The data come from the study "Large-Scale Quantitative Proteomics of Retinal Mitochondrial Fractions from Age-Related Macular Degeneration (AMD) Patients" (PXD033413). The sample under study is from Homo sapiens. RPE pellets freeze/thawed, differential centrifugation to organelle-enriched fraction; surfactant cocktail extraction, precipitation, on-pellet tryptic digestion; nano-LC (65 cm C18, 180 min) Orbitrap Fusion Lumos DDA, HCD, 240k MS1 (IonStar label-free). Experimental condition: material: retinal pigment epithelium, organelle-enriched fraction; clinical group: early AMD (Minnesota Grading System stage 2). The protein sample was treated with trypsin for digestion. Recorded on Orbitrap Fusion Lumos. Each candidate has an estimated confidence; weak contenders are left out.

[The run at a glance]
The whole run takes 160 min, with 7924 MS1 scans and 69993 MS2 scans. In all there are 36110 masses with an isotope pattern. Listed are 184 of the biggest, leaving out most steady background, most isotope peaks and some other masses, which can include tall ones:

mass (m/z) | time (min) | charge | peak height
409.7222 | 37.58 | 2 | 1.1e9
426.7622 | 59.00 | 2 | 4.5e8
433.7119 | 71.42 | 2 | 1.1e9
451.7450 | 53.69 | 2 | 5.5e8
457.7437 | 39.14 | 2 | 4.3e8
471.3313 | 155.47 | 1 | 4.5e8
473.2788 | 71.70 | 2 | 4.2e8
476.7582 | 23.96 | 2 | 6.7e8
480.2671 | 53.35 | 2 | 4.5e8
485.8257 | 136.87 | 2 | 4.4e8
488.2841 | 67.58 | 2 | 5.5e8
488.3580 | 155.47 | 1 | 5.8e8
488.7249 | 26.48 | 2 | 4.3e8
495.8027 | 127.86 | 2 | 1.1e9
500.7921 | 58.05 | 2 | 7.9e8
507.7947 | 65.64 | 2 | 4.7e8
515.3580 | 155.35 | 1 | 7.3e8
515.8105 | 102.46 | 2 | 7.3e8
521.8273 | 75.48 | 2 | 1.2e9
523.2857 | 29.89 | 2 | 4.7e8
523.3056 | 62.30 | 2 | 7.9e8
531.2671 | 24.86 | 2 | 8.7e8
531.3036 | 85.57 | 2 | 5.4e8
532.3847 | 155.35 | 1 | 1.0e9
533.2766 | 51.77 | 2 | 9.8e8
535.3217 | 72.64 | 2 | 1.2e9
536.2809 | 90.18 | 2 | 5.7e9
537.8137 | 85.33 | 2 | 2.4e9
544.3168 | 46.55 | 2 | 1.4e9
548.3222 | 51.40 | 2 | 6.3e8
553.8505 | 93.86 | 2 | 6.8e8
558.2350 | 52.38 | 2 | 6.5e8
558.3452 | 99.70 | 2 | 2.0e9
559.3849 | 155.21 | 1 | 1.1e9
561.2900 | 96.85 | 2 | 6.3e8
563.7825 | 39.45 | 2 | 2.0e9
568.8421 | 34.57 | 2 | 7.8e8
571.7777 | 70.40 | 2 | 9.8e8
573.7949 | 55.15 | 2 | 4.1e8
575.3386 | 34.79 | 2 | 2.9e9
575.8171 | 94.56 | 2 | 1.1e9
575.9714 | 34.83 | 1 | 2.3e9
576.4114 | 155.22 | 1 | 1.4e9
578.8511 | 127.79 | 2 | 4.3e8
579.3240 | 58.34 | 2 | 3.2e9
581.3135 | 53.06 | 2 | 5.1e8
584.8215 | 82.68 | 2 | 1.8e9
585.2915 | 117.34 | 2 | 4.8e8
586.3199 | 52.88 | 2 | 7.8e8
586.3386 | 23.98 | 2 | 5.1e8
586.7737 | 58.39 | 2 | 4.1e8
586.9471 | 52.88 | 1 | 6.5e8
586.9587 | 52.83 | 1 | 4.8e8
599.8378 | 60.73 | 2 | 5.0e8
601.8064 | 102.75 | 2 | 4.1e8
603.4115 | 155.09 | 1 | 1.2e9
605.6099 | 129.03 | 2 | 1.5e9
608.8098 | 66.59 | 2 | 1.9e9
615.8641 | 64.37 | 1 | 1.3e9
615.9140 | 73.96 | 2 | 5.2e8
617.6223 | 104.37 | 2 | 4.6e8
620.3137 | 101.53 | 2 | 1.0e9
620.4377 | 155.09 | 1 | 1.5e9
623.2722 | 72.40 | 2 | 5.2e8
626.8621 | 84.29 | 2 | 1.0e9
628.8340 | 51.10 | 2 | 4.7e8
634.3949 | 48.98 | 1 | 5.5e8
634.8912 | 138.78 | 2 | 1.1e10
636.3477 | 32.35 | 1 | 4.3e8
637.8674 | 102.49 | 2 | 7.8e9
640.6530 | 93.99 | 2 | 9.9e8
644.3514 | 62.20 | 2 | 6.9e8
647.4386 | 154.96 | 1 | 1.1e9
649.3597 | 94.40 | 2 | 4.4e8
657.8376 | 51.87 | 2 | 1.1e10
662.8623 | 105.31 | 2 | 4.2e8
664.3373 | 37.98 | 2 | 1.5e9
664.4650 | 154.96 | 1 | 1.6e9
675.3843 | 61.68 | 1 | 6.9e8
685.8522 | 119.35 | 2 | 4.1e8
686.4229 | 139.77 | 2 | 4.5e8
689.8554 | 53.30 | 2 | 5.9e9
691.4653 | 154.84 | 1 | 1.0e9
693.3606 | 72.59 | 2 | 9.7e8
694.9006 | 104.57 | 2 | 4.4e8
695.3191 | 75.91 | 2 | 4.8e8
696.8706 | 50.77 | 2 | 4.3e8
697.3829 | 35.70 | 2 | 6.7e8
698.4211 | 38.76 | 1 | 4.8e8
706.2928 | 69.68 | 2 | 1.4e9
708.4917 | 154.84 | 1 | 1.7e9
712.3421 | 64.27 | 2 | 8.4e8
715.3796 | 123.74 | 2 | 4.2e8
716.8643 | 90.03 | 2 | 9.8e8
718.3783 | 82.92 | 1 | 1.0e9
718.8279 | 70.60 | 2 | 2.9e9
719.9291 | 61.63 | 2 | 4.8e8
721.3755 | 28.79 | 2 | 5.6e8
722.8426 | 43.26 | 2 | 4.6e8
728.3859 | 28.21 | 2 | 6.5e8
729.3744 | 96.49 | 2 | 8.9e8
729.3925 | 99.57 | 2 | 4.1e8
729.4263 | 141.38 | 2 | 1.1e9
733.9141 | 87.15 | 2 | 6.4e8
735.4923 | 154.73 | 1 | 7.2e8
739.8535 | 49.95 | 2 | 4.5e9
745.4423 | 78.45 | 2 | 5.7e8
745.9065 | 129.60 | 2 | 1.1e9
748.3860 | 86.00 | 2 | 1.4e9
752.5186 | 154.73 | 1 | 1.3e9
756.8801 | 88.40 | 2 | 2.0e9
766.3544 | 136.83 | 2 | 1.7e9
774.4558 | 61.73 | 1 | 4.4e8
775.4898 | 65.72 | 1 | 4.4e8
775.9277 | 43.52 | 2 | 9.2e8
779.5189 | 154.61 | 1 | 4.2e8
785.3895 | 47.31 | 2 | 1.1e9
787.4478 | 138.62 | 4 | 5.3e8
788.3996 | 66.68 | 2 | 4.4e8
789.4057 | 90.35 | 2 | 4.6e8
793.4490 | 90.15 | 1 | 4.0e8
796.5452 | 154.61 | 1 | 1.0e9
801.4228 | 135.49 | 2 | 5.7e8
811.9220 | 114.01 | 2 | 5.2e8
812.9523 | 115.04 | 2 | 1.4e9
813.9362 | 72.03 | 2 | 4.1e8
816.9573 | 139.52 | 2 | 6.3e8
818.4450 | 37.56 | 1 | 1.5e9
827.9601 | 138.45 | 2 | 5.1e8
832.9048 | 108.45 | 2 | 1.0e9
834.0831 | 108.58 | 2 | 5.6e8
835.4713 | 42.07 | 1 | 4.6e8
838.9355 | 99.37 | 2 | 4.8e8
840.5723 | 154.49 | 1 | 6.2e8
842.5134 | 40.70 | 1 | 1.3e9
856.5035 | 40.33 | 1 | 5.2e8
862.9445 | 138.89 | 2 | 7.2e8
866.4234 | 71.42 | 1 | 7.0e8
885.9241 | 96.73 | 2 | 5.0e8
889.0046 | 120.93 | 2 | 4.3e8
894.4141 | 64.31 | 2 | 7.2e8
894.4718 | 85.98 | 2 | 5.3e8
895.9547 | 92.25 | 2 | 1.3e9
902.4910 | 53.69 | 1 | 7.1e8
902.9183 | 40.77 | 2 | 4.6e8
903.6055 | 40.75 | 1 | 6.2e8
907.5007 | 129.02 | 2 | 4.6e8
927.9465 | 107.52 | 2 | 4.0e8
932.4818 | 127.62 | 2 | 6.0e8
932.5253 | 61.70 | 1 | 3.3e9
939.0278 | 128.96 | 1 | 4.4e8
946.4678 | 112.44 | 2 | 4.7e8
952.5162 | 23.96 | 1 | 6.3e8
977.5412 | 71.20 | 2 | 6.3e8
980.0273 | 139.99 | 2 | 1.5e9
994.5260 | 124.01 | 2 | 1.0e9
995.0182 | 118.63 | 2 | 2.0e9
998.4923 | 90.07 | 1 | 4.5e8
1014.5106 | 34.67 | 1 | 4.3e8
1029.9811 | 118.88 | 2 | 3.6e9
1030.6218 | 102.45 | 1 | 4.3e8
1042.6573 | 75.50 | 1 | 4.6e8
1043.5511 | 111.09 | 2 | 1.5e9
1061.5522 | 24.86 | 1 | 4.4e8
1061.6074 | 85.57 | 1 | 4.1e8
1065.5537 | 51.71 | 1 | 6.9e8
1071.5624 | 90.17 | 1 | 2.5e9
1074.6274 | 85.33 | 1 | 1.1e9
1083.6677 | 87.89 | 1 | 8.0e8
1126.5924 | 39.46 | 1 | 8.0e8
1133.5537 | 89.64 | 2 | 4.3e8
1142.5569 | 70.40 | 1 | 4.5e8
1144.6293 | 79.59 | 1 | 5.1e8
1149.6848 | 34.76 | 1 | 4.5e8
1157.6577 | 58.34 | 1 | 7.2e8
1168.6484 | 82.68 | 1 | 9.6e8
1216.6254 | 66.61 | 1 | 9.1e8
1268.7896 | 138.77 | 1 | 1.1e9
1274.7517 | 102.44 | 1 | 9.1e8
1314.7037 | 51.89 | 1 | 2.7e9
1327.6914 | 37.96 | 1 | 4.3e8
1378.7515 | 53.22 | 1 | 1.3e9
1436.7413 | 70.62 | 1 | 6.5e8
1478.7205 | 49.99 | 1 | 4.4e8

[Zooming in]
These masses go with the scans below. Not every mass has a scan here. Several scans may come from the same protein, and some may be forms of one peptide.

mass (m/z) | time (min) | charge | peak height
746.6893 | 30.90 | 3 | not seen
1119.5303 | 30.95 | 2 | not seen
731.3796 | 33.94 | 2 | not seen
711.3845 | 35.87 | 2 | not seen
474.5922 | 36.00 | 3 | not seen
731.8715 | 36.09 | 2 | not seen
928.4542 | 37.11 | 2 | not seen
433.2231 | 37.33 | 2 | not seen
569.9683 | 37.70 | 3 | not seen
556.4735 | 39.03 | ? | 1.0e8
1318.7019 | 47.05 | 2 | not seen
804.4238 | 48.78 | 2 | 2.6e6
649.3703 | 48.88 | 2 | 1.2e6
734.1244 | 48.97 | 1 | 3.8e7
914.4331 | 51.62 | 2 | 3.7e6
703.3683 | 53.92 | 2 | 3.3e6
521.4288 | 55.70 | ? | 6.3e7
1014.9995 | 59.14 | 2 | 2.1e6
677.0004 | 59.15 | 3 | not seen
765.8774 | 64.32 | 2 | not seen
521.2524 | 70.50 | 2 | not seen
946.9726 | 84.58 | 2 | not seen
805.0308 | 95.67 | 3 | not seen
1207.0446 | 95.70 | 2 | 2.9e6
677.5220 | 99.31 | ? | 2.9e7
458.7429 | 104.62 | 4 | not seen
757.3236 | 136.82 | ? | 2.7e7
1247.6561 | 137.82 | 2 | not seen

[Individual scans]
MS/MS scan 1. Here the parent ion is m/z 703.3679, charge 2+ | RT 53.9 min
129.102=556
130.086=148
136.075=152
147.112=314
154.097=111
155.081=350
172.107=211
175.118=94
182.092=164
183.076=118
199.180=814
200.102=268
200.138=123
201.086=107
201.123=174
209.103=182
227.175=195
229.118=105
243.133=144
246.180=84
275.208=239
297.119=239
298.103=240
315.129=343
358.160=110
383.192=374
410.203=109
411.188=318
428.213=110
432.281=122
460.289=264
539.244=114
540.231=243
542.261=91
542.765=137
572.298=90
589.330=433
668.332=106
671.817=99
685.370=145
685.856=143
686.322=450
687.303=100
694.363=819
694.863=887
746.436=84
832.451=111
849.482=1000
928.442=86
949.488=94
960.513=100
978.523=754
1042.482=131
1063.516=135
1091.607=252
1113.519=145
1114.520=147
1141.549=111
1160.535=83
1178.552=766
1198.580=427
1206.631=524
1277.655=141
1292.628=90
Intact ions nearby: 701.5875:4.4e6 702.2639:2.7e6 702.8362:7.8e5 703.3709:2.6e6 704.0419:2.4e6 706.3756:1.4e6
Annotation: 129.102 y1-H2O, 130.086 y1-NH3, 147.112 y1, 172.107 a2, 182.092 b2-H2O, 183.076 b2-NH3, 200.102 b2, 200.138 internal AK, 201.123 internal DL-CO, 229.118 internal DL, 243.133 internal LE, 275.208 y2, 297.119 b3-H2O, 298.103 b3-NH3, 315.129 b3, 358.160 internal DLE, 410.203 b4-H2O, 411.188 b4-NH3, 428.213 b4, 460.289 y4, 539.244 b5-H2O, 540.231 b5-NH3, 572.298 y5-NH3, 589.330 y5, 687.303 b6-NH3, 694.363 prec-H2O^2, 694.863 prec-H2O^2 13C, 832.451 y7-NH3, 849.482 y7, 928.442 b8-H2O, 960.513 y8-H2O, 978.523 y8, 1042.482 b9-H2O, 1091.607 y9, 1113.519 b10-H2O, 1114.520 b10-H2O 13C, 1206.631 y10
Top hit: QADLEFLENAKK - firm, 99%
Source protein: Protein 4.1 (EPB41, P11171)

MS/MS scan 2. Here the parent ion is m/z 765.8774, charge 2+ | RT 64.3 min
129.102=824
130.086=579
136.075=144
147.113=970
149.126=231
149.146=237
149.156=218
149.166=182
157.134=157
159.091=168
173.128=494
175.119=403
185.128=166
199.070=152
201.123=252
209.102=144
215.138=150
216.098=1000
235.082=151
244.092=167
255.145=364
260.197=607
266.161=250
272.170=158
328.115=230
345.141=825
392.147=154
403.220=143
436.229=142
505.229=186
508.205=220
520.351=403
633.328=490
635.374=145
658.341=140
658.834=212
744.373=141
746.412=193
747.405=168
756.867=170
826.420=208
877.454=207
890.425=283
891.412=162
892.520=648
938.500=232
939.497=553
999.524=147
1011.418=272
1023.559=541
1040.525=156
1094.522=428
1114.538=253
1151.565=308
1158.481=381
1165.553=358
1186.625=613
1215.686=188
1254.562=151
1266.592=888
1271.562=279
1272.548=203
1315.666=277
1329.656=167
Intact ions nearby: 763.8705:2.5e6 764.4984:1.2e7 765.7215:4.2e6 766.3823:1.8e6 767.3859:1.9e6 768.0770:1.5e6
Annotation: 129.102 y1-H2O, 130.086 y1-NH3, 136.075 imm. Y, 147.113 y1, 199.070 b2-NH3, 216.098 b2, 244.092 internal NE, 260.197 y2, 328.115 b3-NH3, 345.141 b3, 392.147 internal EDF, 505.229 internal EDFL, 508.205 b4, 520.351 y4, 635.374 y5, 658.341 y10^2, 746.412 y6-H2O, 747.405 y6-NH3, 756.867 prec-H2O^2, 892.520 y7, 1011.418 b8, 1023.559 y8, 1158.481 b9, 1186.625 y9, 1271.562 b10, 1315.666 y10
Top hit: TNEYMKEDFLIK - firm, 99%
Source protein: Phosphatidylinositol transfer protein alpha isoform (PITPNA, Q00169)

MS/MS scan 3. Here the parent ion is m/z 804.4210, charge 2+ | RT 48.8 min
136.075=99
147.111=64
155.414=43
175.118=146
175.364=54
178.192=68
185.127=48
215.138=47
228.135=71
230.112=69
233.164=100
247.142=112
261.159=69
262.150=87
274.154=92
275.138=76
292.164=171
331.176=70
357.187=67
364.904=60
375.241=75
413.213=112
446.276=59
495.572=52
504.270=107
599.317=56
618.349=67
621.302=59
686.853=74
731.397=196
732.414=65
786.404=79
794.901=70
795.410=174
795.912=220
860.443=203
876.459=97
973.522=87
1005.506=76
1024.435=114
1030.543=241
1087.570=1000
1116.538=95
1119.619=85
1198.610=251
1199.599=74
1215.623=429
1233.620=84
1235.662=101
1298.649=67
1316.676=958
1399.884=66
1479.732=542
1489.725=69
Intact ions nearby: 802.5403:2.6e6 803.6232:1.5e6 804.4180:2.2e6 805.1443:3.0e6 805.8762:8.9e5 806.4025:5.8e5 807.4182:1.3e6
Annotation: 136.075 imm. Y, 175.118 y1, 230.112 internal TQ, 262.150 y2, 274.154 b2-H2O, 275.138 b2-NH3, 292.164 b2, 504.270 y4, 599.317 y11-H2O^2, 731.397 y6, 795.410 prec-H2O^2, 795.912 prec-NH3^2, 860.443 y7, 973.522 y8, 1030.543 y9, 1087.570 y10, 1198.610 y11-NH3, 1215.623 y11, 1233.620 b11, 1298.649 y12-H2O, 1316.676 y12, 1479.732 y13
Top hit: KYTQGGLENLELSR - firm, 99%
Source protein: ER membrane protein complex subunit 2 (EMC2, Q15006)

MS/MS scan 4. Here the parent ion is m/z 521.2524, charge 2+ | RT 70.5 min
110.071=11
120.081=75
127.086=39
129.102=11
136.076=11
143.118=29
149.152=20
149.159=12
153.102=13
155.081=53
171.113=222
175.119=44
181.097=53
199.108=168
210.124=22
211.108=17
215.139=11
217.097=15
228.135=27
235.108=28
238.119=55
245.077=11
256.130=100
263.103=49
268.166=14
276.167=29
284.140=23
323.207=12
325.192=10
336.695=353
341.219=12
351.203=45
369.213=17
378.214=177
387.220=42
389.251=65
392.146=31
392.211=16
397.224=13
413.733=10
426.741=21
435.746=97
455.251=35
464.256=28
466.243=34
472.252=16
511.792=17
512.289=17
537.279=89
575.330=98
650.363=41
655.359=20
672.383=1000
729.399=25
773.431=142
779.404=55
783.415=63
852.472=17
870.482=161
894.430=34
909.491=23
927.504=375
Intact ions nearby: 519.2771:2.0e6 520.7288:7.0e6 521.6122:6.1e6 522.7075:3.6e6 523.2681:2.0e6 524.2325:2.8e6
Annotation: 120.081 imm. F, 175.119 y1, 235.108 a2, 263.103 b2, 392.146 b3, 466.243 y4, 537.279 y5, 650.363 y6, 779.404 y7, 894.430 y8
Top hit: FDEIASGFR - good, 90%
Source protein: Solute carrier family 2, facilitated glucose transporter member 1 (SLC2A1, P11166)

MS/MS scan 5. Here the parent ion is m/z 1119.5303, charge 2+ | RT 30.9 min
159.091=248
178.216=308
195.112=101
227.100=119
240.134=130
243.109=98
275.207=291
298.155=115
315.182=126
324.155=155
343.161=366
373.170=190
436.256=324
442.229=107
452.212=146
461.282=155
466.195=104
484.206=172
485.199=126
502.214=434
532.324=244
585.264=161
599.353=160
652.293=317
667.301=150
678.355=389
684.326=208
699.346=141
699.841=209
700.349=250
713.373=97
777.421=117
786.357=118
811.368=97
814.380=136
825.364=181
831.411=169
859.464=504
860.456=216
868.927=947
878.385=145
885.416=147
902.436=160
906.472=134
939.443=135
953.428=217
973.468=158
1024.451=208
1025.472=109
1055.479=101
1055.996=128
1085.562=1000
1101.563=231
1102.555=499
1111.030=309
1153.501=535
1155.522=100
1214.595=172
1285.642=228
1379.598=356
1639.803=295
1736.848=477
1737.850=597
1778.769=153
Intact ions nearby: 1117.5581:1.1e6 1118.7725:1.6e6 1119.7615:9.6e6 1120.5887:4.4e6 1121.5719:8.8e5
Annotation: 159.091 imm. W, 195.112 internal PP, 227.100 internal EP, 240.134 b2-H2O, 275.207 y2, 315.182 internal WK, 324.155 internal EPP, 373.170 b3, 452.212 internal PPEQ, 461.282 y3, 484.206 b4-H2O, 502.214 b4, 532.324 y4, 585.264 internal PTEAW, 652.293 internal PPEQAE, 825.364 b7, 859.464 y7, 868.927 y15^2, 953.428 b8, 1024.451 b9, 1055.479 y18^2, 1085.562 y9, 1111.030 prec-NH3^2, 1153.501 b10, 1214.595 y10, 1285.642 y11, 1379.598 b12, 1639.803 y14, 1736.848 y15, 1737.850 y15 13C
Top hit: KEDEPPEQAEPEPTEAWKK - firm, 99%
Source protein: a variant or close relative of Protein 4.1 (EPB41, P11171)

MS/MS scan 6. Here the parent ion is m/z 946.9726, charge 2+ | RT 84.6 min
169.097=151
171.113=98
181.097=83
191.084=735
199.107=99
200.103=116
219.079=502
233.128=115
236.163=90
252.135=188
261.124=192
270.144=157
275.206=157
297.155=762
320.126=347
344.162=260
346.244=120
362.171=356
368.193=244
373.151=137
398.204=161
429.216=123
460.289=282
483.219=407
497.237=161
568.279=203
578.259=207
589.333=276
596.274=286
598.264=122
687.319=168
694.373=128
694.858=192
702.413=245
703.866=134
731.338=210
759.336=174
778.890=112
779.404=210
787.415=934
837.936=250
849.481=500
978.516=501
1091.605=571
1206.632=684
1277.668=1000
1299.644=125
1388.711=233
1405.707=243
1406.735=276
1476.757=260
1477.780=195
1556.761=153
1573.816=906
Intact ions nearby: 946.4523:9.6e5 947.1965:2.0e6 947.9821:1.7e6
Compared with scan 1, this peptide measures about 487.21 Da heavier. The peaks in common include that scan's y2, y4, y5, y7, y8, y9 and y10.
Annotation: 169.097 internal PA, 171.113 internal TP-CO, 181.097 internal TP-H2O, 191.084 a2, 199.107 internal TP, 200.103 internal AQ, 219.079 b2, 252.135 internal TPA-H2O, 270.144 internal TPA, 275.206 y2, 297.155 internal PAQ, 320.126 b3, 346.244 y3, 368.193 internal PAQA, 398.204 internal TPAQ, 460.289 y4, 483.219 internal PAQAD, 589.333 y5, 598.264 b6-H2O, 694.858 y12-NH3^2, 702.413 y6, 787.415 y14^2, 837.936 y15^2, 849.481 y7, 978.516 y8, 1091.605 y9, 1206.632 y10, 1277.668 y11, 1388.711 y12-NH3, 1476.757 y13, 1573.816 y14
Top hit: SMTPAQADLEFLENAKK - firm, 99%
Source protein: Protein 4.1 (EPB41, P11171)

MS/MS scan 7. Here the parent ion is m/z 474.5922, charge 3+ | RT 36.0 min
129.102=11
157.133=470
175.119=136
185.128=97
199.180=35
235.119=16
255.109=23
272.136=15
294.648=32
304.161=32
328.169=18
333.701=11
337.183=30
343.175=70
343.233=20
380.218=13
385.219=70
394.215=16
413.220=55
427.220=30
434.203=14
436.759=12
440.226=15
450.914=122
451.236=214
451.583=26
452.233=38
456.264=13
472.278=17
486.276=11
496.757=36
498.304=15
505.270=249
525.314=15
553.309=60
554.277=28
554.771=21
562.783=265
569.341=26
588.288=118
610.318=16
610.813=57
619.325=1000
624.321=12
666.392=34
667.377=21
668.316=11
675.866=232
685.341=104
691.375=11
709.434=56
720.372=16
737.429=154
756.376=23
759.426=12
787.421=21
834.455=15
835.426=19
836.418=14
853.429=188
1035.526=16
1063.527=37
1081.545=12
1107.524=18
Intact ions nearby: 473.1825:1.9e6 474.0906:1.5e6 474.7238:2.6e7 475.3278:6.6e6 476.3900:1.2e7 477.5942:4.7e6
Annotation: 157.133 a2, 175.119 y1, 185.128 b2, 235.119 internal PH, 272.136 internal DR, 294.648 y4^2, 304.161 y2, 333.701 b6^2, 343.175 y5^2, 385.219 internal IDR, 413.220 y10^3, 427.220 y7^2, 434.203 y3-NH3, 440.226 internal DRPA, 450.914 y11^3, 486.276 b9^2, 496.757 y8-NH3^2, 498.304 internal LIDR, 505.270 y8^2, 562.783 y9^2, 569.341 b5, 588.288 y4, 610.318 y10-H2O^2, 610.813 y10-NH3^2, 619.325 y10^2, 666.392 b6, 668.316 y5-NH3, 675.866 y11^2, 685.341 y5, 709.434 a7, 737.429 b7, 756.376 y6, 835.426 y7-H2O, 853.429 y7, 1107.524 y9-NH3
Top hit: ALIDRPAPHFER - firm, 99%
Source protein: Protein 4.1 (EPB41, P11171)

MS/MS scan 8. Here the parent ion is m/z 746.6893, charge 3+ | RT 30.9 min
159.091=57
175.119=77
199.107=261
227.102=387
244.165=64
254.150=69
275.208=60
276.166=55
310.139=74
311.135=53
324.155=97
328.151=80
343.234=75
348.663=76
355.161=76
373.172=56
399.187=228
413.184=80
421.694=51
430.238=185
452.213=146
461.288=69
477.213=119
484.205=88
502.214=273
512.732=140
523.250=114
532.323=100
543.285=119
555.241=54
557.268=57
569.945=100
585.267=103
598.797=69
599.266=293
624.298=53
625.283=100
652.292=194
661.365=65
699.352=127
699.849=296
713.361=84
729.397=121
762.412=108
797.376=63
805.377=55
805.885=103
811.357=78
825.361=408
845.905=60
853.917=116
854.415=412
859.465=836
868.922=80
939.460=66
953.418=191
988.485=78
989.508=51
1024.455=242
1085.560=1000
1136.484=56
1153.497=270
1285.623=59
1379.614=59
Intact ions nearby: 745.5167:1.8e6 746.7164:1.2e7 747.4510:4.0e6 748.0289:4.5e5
Same neutral mass as scan 5, in a different charge state and at about the same time. The peaks in common include scan 5's b9, b10, y2, y3, y4, y7, y9 and y15^2.
Annotation: 159.091 imm. W, 199.107 internal PT, 227.102 internal EP, 275.208 y2, 310.139 internal EPT-H2O, 324.155 internal EPP, 328.151 internal EPT, 348.663 b6^2, 355.161 b3-H2O, 373.172 b3, 399.187 internal PTEA, 413.184 b7^2, 430.238 y7^2, 452.213 internal PPEQ, 461.288 y3, 477.213 b8^2, 484.205 b4-H2O, 502.214 b4, 512.732 b9^2, 523.250 internal PPEQA, 532.323 y4, 543.285 y9^2, 555.241 internal PEQAE, 585.267 internal PTEAW, 598.797 y10-H2O^2, 599.266 b5, 625.283 internal PEPTEA, 652.292 internal PPEQAE, 661.365 y5, 713.361 internal PTEAWK, 762.412 y6, 825.361 b7, 859.465 y7, 868.922 y15^2, 953.418 b8, 1024.455 b9, 1085.560 y9, 1153.497 b10
Top hit: KEDEPPEQAEPEPTEAWKK - firm, 99%
Source protein: a variant or close relative of Protein 4.1 (EPB41, P11171)

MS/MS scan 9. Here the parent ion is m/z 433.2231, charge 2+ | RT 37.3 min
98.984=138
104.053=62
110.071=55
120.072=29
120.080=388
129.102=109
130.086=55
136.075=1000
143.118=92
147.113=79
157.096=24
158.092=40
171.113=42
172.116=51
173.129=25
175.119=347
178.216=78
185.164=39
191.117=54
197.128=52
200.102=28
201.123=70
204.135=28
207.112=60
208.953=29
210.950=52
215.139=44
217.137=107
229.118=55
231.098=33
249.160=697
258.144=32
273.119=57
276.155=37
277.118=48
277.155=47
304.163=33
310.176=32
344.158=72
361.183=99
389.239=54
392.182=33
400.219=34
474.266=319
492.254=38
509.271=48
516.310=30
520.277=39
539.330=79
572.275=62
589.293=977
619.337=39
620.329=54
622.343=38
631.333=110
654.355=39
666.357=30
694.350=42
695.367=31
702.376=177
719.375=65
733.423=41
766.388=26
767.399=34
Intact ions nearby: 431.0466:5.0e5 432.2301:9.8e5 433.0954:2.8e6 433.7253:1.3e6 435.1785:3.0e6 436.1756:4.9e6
Annotation: 136.075 imm. Y, 158.092 y1-NH3, 175.119 y1, 201.123 internal ID-CO, 229.118 internal ID, 249.160 a2, 273.119 y2-NH3, 277.155 b2, 344.158 y3-NH3, 361.183 y3, 392.182 b3, 474.266 y4, 589.293 y5, 702.376 y6
Top hit: YIDIADR - firm, 98%
Source protein: Phosphatidylinositol transfer protein alpha isoform (PITPNA, Q00169)

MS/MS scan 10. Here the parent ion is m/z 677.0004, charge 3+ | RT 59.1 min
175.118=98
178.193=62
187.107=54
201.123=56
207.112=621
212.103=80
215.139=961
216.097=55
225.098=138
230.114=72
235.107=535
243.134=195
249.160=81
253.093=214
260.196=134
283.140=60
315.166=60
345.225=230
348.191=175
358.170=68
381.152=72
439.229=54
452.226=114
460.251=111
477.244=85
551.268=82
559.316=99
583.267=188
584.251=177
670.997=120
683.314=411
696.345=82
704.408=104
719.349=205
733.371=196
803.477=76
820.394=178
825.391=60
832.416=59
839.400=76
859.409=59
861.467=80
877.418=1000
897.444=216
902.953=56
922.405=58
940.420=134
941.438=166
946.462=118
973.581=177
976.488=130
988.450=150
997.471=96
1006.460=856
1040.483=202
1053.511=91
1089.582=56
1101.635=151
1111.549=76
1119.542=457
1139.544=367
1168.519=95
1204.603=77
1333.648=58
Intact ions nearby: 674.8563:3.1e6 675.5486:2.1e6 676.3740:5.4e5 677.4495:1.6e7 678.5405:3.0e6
Annotation: 225.098 b2, 260.196 y2, 315.166 internal SNL, 452.226 b4, 583.267 b5, 670.997 prec-H2O^3, 696.345 b6, 733.371 y6, 825.391 b7, 861.467 y7, 902.953 y15^2, 922.405 b8-H2O, 940.420 b8, 946.462 y16^2, 976.488 y8, 1053.511 b9, 1089.582 y9, 1168.519 b10, 1204.603 y10, 1333.648 y11
Top hit: HSNLMLEDLDKSQEEIK - firm, 99%
Source protein: Protein 4.1 (EPB41, P11171)

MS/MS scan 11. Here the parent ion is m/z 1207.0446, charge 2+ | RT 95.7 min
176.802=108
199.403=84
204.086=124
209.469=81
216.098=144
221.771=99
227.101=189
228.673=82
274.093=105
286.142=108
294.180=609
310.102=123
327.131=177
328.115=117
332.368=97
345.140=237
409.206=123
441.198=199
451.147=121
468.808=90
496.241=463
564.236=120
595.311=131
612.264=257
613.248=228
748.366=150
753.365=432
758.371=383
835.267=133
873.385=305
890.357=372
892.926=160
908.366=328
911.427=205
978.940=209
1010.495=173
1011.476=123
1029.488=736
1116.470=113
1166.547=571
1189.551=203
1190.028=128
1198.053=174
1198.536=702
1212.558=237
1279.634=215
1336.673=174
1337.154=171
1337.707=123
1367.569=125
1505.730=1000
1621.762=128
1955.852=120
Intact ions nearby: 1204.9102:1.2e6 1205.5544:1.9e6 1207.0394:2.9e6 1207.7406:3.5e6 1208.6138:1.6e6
Annotation: 216.098 b2, 227.101 internal PE, 286.142 internal LGD, 294.180 y2, 327.131 b3-H2O, 328.115 b3-NH3, 345.140 b3, 409.206 y3, 441.198 b4-NH3, 451.147 internal GDYD, 496.241 y4, 595.311 y5, 612.264 b6-H2O, 613.248 b6-NH3, 753.365 y13^2, 758.371 y6, 873.385 y7, 890.357 b8-H2O, 908.366 b8, 1011.476 y9-H2O, 1029.488 y9, 1166.547 y10, 1198.053 prec-H2O^2, 1198.536 prec-NH3^2, 1279.634 y11, 1367.569 b12-NH3, 1505.730 y13, 1955.852 y17
Top hit: QSELGDYDPELHGVDYVSDFK - firm, 99%
Source protein: Protein 4.1 (EPB41, P11171)

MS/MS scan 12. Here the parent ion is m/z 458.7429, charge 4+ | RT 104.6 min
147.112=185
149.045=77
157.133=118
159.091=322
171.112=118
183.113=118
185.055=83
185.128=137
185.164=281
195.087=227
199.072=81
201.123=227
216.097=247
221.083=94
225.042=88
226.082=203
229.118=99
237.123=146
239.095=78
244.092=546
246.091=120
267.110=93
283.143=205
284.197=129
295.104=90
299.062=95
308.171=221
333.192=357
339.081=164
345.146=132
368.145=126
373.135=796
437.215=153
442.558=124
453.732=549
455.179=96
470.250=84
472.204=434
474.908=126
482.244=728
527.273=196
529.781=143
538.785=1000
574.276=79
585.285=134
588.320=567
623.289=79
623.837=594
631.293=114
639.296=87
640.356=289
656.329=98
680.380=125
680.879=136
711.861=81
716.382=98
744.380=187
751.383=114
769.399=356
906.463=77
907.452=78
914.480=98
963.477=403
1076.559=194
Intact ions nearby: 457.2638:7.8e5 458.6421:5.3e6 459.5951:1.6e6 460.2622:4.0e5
Annotation: no ion series assigned
Top hit: none found
Several fragments fit a peptide of similar m/z: NEEVLAVLGHELGHWK, charge 4, m/z 458.49; its peaks: 147.112 y1, 244.092 b2, 333.192 y2, 373.135 b3, 470.250 y3, 472.204 b4, 527.273 y4, 585.285 b5, 640.356 y5, 656.329 b6, 769.399 y6, 906.463 y7, 963.477 y8, 1076.559 y9

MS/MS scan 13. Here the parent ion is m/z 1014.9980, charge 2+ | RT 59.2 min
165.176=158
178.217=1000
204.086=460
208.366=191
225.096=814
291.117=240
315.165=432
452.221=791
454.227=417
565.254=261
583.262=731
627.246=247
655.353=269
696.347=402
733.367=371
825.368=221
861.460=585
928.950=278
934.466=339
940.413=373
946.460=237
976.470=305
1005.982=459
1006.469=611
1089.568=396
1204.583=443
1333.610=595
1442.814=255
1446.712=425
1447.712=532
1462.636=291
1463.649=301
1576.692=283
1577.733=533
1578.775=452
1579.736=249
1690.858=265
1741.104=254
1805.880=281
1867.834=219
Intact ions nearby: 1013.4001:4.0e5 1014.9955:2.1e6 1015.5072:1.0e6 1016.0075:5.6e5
The same neutral mass as scan 10, in a different charge state and at about the same time. Recurring here: that scan's b6, b8, y6, y7, y8, y9, y10 and y16^2.
Annotation: 225.096 b2, 315.165 internal SNL, 452.221 b4, 565.254 b5-H2O, 583.262 b5, 696.347 b6, 733.367 y6, 861.460 y7, 940.413 b8, 946.460 y16^2, 976.470 y8, 1005.982 prec-H2O^2, 1006.469 prec-NH3^2, 1089.568 y9, 1204.583 y10, 1446.712 y12, 1447.712 y12 13C, 1577.733 y13, 1690.858 y14
Top hit: HSNLMLEDLDKSQEEIK - firm, 99%
Source protein: Protein 4.1 (EPB41, P11171)

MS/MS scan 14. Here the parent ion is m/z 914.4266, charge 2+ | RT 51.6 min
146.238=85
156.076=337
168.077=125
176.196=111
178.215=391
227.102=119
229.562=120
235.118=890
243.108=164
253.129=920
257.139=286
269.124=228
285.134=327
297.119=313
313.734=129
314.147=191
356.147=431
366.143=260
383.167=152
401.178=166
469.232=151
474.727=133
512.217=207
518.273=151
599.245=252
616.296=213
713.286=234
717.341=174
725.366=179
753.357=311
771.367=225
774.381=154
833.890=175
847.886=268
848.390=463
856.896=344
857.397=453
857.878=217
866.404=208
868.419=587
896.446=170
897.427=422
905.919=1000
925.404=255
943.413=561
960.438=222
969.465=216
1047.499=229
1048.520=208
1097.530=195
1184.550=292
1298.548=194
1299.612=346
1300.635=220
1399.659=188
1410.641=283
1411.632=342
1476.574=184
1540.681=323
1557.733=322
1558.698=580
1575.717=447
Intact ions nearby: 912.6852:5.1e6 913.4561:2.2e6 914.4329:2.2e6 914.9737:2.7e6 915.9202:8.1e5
Annotation: 168.077 b2-H2O, 227.102 internal PE, 235.118 y2-H2O, 243.108 b3, 253.129 y2, 257.139 internal FH-CO, 285.134 internal FH, 297.119 b4-NH3, 314.147 b4, 356.147 internal PEE, 383.167 b5-H2O, 401.178 b5, 469.232 internal PEEL, 599.245 b7-NH3, 616.296 internal PEELF, 713.286 b8-H2O, 753.357 y6-H2O, 771.367 y6, 847.886 b16-H2O^2, 848.390 b16-NH3^2, 856.896 b16^2, 857.397 b16^2 13C, 868.419 y7, 905.919 prec-NH3^2, 943.413 b10-NH3, 960.438 b10, 969.465 y8, 1298.548 b13-NH3, 1299.612 y11, 1410.641 b14-H2O, 1411.632 b14-NH3, 1558.698 b15-NH3, 1575.717 b15
Top hit: QGGASQSDKTPEELFHP - firm, 99%
Source protein: Solute carrier family 2, facilitated glucose transporter member 1 (SLC2A1, P11166)

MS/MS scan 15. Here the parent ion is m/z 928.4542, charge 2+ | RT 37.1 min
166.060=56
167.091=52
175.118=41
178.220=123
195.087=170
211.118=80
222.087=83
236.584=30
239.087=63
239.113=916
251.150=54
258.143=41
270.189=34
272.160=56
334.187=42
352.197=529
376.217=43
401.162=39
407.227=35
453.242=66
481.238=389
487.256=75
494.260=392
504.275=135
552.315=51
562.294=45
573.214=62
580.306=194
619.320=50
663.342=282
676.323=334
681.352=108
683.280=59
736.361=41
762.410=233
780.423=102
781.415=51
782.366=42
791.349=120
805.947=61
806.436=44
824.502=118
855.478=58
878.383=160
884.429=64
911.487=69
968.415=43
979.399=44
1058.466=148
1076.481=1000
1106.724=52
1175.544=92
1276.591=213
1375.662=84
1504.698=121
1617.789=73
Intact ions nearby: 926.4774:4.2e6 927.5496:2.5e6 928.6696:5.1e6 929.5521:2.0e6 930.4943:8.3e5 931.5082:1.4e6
Annotation: 211.118 a2, 239.113 b2, 251.150 internal HI, 258.143 y2-NH3, 334.187 b3-H2O, 352.197 b3, 376.217 y3, 401.162 internal PTSN(deam), 453.242 a4, 481.238 b4, 504.275 y4, 552.315 a5, 562.294 b5-H2O, 573.214 internal PTSN(deam)GD, 580.306 b5, 663.342 b6-H2O, 676.323 y6, 681.352 b6, 762.410 b7-H2O, 780.423 b7, 782.366 b15-H2O^2, 791.349 y7, 878.383 y8, 1058.466 y10-H2O, 1076.481 y10, 1175.544 y11, 1276.591 y12, 1375.662 y13, 1504.698 y14, 1617.789 y15
Top hit: THIEVTVPTSN(deam)GDQTQK - firm, 99%
Source protein: Protein 4.1 (EPB41, P11171)

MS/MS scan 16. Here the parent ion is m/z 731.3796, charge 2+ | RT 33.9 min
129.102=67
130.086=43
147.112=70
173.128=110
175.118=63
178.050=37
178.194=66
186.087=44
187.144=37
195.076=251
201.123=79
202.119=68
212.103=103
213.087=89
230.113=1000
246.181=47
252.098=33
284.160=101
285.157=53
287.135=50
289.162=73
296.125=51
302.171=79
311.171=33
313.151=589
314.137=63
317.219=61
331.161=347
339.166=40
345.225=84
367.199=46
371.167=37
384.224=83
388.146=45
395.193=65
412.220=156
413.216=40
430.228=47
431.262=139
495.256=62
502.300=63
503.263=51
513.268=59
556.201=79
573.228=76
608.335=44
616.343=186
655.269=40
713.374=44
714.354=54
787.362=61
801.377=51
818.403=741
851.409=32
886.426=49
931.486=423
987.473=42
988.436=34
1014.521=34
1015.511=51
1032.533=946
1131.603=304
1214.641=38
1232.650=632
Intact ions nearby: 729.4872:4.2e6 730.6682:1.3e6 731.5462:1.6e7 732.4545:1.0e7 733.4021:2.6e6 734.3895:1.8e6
Annotation: 129.102 y1-H2O, 130.086 y1-NH3, 147.112 y1, 173.128 internal TV-CO, 186.087 internal NA, 201.123 internal TV, 202.119 a2, 212.103 b2-H2O, 213.087 b2-NH3, 230.113 b2, 246.181 y2, 284.160 internal TVT-H2O, 285.157 internal NAV, 302.171 internal TVT, 313.151 b3-H2O, 314.137 b3-NH3, 317.219 y3, 331.161 b3, 371.167 internal NANA, 388.146 internal SDNA, 412.220 b4-H2O, 430.228 b4, 431.262 y4, 502.300 y5, 513.268 b5-H2O, 616.343 y6, 801.377 y8-NH3, 818.403 y8, 931.486 y9, 1014.521 y10-H2O, 1015.511 y10-NH3, 1032.533 y10, 1131.603 y11, 1214.641 y12-H2O, 1232.650 y12
Top hit: TQTVTISDNANAVK - firm, 99%
Source protein: Protein 4.1 (EPB41, P11171)

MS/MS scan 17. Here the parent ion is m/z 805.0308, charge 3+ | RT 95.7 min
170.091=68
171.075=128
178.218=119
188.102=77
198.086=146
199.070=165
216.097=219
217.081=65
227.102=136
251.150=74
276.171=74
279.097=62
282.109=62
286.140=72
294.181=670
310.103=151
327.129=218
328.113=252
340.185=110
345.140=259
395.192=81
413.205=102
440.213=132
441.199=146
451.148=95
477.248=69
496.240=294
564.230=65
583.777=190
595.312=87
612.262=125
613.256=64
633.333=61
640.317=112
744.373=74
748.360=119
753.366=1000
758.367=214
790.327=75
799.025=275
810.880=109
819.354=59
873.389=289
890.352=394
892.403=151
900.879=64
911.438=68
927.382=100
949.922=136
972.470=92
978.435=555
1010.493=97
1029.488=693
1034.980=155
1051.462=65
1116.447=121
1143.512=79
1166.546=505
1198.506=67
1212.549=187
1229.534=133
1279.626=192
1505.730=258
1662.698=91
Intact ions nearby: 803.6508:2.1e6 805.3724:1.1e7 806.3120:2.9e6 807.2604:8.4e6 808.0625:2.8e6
Same neutral mass as scan 11, in a different charge state and at about the same time. The peaks in common include that scan's y5, y6, y7, y9, y10, y11, y13 and y13^2.
Annotation: 188.102 a2, 198.086 b2-H2O, 199.070 b2-NH3, 216.097 b2, 217.081 internal SE, 227.102 internal PE, 251.150 internal LH, 276.171 y2-H2O, 279.097 internal DY, 286.140 internal LGD, 294.181 y2, 327.129 b3-H2O, 328.113 b3-NH3, 340.185 internal PEL, 345.140 b3, 440.213 b4-H2O, 441.199 b4-NH3, 451.148 internal GDYD, 477.248 internal PELH, 496.240 y4, 583.777 y10^2, 595.312 y5, 612.262 b6-H2O, 613.256 b6-NH3, 633.333 internal PELHGV, 640.317 y11^2, 744.373 y13-H2O^2, 753.366 y13^2, 758.367 y6, 799.025 prec-H2O^3, 810.880 y14^2, 819.354 b15-H2O^2, 873.389 y7, 890.352 b8-H2O, 892.403 y15^2, 900.879 b16-H2O^2, 949.922 y16^2, 972.470 y8, 978.435 y17^2, 1029.488 y9, 1034.980 y18^2, 1051.462 b19-H2O^2, 1116.447 b10-H2O, 1166.546 y10, 1229.534 b11-H2O, 1279.626 y11, 1505.730 y13
Top hit: QSELGDYDPELHGVDYVSDFK - firm, 99%
Source protein: Protein 4.1 (EPB41, P11171)

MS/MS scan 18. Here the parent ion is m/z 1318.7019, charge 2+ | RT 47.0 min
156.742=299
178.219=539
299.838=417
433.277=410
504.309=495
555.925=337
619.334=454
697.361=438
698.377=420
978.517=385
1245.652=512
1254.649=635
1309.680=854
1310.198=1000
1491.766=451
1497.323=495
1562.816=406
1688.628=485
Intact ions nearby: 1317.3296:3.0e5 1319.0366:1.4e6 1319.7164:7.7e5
Annotation: 433.277 y4, 504.309 y5, 619.334 y6, 697.361 b7, 978.517 b10, 1245.652 b26^2, 1309.680 prec-H2O^2, 1310.198 prec-NH3^2, 1491.766 b15, 1562.816 b16
Top hit: SPRPTSAPAITQGQVAEGGVLDASAKK - good, 90%
Source protein: Protein 4.1 (EPB41, P11171)

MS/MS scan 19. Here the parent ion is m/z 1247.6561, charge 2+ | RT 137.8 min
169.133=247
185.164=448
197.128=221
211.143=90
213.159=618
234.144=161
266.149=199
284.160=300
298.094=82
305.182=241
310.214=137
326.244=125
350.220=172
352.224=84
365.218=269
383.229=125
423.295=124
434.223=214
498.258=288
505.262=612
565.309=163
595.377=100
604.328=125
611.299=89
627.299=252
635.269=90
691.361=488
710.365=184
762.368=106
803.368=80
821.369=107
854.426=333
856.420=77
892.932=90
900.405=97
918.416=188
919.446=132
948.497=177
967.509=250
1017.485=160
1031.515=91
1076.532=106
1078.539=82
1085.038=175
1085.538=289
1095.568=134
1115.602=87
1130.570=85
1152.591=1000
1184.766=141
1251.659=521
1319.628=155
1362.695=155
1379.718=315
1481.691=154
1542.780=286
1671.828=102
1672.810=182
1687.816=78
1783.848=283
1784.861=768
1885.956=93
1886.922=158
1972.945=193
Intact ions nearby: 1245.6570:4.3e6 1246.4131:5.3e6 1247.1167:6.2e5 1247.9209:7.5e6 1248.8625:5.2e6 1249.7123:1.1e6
Annotation: 169.133 internal PV-CO, 185.164 a2, 197.128 internal PV, 211.143 internal LP, 213.159 b2, 234.144 y2, 266.149 internal PVS-H2O, 284.160 internal PVS, 305.182 y3, 310.214 internal LPV, 326.244 b3, 383.229 internal PVSV, 423.295 b4, 434.223 y4, 498.258 internal PVSVD, 505.262 y5, 604.328 y6, 627.299 internal PVSVDE, 691.361 y7, 854.426 y8, 967.509 y9, 1076.532 y20-NH3^2, 1078.539 y10-NH3, 1085.038 y20^2, 1085.538 y20^2 13C, 1095.568 y10, 1115.602 b10, 1152.591 y11, 1251.659 y12, 1362.695 y13-NH3, 1379.718 y13, 1542.780 y14, 1671.828 y15, 1972.945 y18
Top hit: VILPVSVDEYQVGQLYSVAEASK - firm, 99%
Source protein: Phosphatidylinositol transfer protein alpha isoform (PITPNA, Q00169)

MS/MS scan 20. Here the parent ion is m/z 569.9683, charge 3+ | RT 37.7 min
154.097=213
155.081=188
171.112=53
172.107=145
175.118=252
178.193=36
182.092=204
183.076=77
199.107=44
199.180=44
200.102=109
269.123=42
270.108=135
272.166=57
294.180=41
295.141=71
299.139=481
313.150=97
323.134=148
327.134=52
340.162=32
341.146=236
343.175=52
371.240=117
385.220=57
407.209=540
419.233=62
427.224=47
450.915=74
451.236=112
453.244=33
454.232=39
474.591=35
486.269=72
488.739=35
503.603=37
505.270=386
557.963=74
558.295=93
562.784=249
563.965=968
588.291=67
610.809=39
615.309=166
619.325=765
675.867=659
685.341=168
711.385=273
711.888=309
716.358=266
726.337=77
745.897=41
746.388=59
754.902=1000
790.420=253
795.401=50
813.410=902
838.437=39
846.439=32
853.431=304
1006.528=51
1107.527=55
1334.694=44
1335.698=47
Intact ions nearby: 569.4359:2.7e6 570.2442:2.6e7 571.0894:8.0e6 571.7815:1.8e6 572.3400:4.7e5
Compared with scan 7, the neutral mass is about 286.13 Da heavier. The peaks in common include scan 7's y5, y5^2, y7, y7^2, y8^2, y9^2, y10^2 and y11^2.
Annotation: 172.107 a2, 175.118 y1, 182.092 b2-H2O, 183.076 b2-NH3, 200.102 b2, 269.123 b3-H2O, 270.108 b3-NH3, 340.162 b4-H2O, 341.146 b4-NH3, 343.175 y5^2, 385.220 internal IDR, 419.233 b8-H2O^2, 427.224 y7^2, 453.244 b5-H2O, 454.232 b5-NH3, 474.591 y12^3, 503.603 y13^3, 505.270 y8^2, 562.784 y9^2, 563.965 prec-H2O^3, 588.291 y4, 610.809 y10-NH3^2, 619.325 y10^2, 675.867 y11^2, 685.341 y5, 711.385 y12^2, 711.888 y12^2 13C, 745.897 y13-H2O^2, 746.388 y13-NH3^2, 754.902 y13^2, 790.420 y14^2, 838.437 b8-NH3, 853.431 y7, 1006.528 b10-NH3, 1107.527 y9-NH3
Top hit: QASALIDRPAPHFER - firm, 99%
Source protein: Protein 4.1 (EPB41, P11171)
Probable second peptide in the scan: YYPTEDVPR, charge 2, m/z 570.27; its peaks: 327.134 b2, 371.240 y3, 486.269 y4, 615.309 y5, 716.358 y6, 813.410 y7

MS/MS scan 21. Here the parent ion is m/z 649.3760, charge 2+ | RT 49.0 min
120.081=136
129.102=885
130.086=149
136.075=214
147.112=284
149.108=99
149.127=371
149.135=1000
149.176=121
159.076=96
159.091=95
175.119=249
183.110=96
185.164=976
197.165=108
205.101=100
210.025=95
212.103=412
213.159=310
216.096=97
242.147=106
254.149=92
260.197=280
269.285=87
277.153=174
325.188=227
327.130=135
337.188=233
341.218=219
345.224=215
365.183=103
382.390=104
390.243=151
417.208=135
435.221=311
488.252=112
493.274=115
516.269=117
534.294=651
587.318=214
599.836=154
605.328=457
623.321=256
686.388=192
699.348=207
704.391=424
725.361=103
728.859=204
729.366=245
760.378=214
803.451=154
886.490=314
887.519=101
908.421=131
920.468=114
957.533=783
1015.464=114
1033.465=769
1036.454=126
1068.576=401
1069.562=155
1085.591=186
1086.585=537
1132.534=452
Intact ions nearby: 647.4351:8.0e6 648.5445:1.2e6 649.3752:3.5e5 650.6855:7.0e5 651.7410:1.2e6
Annotation: 129.102 y1-H2O, 130.086 y1-NH3, 147.112 y1, 185.164 a2, 213.159 b2, 254.149 internal AT(-h2o)V, 341.218 b3, 417.208 y5-H2O, 435.221 y5, 516.269 y6-H2O, 534.294 y6, 587.318 y7-H2O, 599.836 y13^2, 605.328 y7, 686.388 y8-H2O, 704.391 y8, 803.451 y9, 886.490 y10, 957.533 y11, 1068.576 y12-NH3, 1085.591 y12
Top hit: VLQAT(-h2o)VVAVGSGSK - good, 90%
Source protein: 10 kDa heat shock protein, mitochondrial (HSPE1, P61604)

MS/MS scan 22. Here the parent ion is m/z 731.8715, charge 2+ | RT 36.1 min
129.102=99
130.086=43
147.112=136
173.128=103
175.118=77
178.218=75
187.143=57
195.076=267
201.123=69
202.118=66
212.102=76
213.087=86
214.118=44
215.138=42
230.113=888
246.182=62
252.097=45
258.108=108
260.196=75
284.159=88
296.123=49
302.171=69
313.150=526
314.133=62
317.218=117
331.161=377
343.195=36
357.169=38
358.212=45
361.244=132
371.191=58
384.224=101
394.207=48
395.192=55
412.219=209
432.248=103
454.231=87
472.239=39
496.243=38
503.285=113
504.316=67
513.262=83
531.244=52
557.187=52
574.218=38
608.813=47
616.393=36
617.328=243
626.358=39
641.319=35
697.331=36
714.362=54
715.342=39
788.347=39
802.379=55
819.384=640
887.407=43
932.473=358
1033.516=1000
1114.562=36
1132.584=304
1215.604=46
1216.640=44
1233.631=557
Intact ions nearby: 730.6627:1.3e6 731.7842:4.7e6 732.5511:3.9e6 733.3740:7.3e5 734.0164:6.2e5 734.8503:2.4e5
Relative to scan 16, the neutral mass is about 0.98 Da heavier. Shared peaks include that scan's b2, b3, y1, y2 and y3. Shifted by that mass: that scan's y4 to 432.248, y5 to 503.285, y6 to 617.328, y8 to 819.384, y9 to 932.473.
Annotation: 129.102 y1-H2O, 130.086 y1-NH3, 147.112 y1, 173.128 internal TV-CO, 187.143 internal TI-CO, 201.123 internal TV, 202.118 a2, 212.102 b2-H2O, 213.087 b2-NH3, 215.138 internal TI, 230.113 b2, 246.182 y2, 258.108 internal AN(deam)A, 284.159 internal TVT-H2O, 302.171 internal TVT, 313.150 b3-H2O, 314.133 b3-NH3, 317.218 y3, 331.161 b3, 412.219 b4-H2O, 432.248 y4, 503.285 y5, 513.262 b5-H2O, 608.813 y12-NH3^2, 617.328 y6, 626.358 b6-H2O, 714.362 b7-NH3, 819.384 y8, 932.473 y9, 1033.516 y10, 1114.562 y11-H2O, 1132.584 y11, 1233.631 y12
Top hit: TQTVTISDNAN(deam)AVK - firm, 98%
Source protein: Protein 4.1 (EPB41, P11171)

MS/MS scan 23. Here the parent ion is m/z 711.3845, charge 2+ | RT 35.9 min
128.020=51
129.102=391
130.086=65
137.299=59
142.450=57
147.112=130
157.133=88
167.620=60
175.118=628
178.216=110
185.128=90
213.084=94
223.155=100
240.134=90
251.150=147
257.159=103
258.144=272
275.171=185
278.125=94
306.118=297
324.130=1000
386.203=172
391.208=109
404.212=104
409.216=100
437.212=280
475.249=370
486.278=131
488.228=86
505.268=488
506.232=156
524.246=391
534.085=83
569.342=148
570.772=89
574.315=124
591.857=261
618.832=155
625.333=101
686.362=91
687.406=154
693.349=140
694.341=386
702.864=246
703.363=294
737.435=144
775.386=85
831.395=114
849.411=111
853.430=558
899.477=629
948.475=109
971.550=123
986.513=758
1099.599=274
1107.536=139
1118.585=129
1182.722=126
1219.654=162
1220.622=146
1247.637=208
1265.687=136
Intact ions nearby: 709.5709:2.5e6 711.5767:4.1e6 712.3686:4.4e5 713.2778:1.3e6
Same neutral mass as scan 7, at another charge and at about the same time. Recurring here: scan 7's b2, b5, b7, b9^2, y1, y7 and y8^2.
Annotation: 157.133 a2, 175.118 y1, 185.128 b2, 486.278 b9^2, 505.268 y8^2, 569.342 b5, 702.864 prec-NH3^2, 703.363 prec-NH3^2 13C, 737.435 b7, 853.430 y7, 971.550 b9, 1107.536 y9-NH3, 1219.654 y10-H2O, 1220.622 y10-NH3, 1247.637 b11
Top hit: ALIDRPAPHFER - firm, 99%
Source protein: Protein 4.1 (EPB41, P11171)

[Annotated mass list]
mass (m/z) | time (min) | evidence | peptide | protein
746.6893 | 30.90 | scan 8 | KEDEPPEQAEPEPTEAWKK | a variant or close relative of EPB41
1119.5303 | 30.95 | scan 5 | KEDEPPEQAEPEPTEAWKK | a variant or close relative of EPB41
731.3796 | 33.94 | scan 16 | TQTVTISDNANAVK | EPB41
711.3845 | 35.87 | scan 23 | ALIDRPAPHFER | EPB41
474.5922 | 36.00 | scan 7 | ALIDRPAPHFER | EPB41
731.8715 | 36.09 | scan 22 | TQTVTISDNAN(deam)AVK | EPB41
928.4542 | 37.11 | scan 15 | THIEVTVPTSN(deam)GDQTQK | EPB41
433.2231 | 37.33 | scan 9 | YIDIADR | PITPNA
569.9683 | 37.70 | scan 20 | QASALIDRPAPHFER | EPB41
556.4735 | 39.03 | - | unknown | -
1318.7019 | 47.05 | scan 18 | SPRPTSAPAITQGQVAEGGVLDASAKK | EPB41
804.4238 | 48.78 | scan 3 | KYTQGGLENLELSR | EMC2
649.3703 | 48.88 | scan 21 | VLQAT(-h2o)VVAVGSGSK | HSPE1
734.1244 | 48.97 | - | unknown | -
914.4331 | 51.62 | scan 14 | QGGASQSDKTPEELFHP | SLC2A1
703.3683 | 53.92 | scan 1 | QADLEFLENAKK | EPB41
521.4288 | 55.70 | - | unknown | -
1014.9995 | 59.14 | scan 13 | HSNLMLEDLDKSQEEIK | EPB41
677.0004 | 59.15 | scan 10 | HSNLMLEDLDKSQEEIK | EPB41
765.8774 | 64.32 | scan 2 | TNEYMKEDFLIK | PITPNA
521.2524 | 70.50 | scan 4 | FDEIASGFR | SLC2A1
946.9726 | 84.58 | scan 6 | SMTPAQADLEFLENAKK | EPB41
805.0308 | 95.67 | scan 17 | QSELGDYDPELHGVDYVSDFK | EPB41
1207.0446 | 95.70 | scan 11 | QSELGDYDPELHGVDYVSDFK | EPB41
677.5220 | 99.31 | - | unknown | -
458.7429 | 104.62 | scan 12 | unknown | -
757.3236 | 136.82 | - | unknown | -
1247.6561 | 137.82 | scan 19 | VILPVSVDEYQVGQLYSVAEASK | PITPNA

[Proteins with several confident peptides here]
- Scans 1, 5, 6, 7, 8, 10, 11, 13, 15, 16, 17, 18, 20, 22 and 23: 10 peptides of Protein 4.1 (EPB41, P11171) or of its close relatives.
- Scans 2, 9 and 19: 3 peptides of Phosphatidylinositol transfer protein alpha isoform (PITPNA, Q00169). These scans cover residues 9-31, 99-110 and 140-146 of its 270 residues.
- Scans 4 and 14: 2 peptides of Solute carrier family 2, facilitated glucose transporter member 1 (SLC2A1, P11166). These scans cover residues 460-485 of its 492 residues.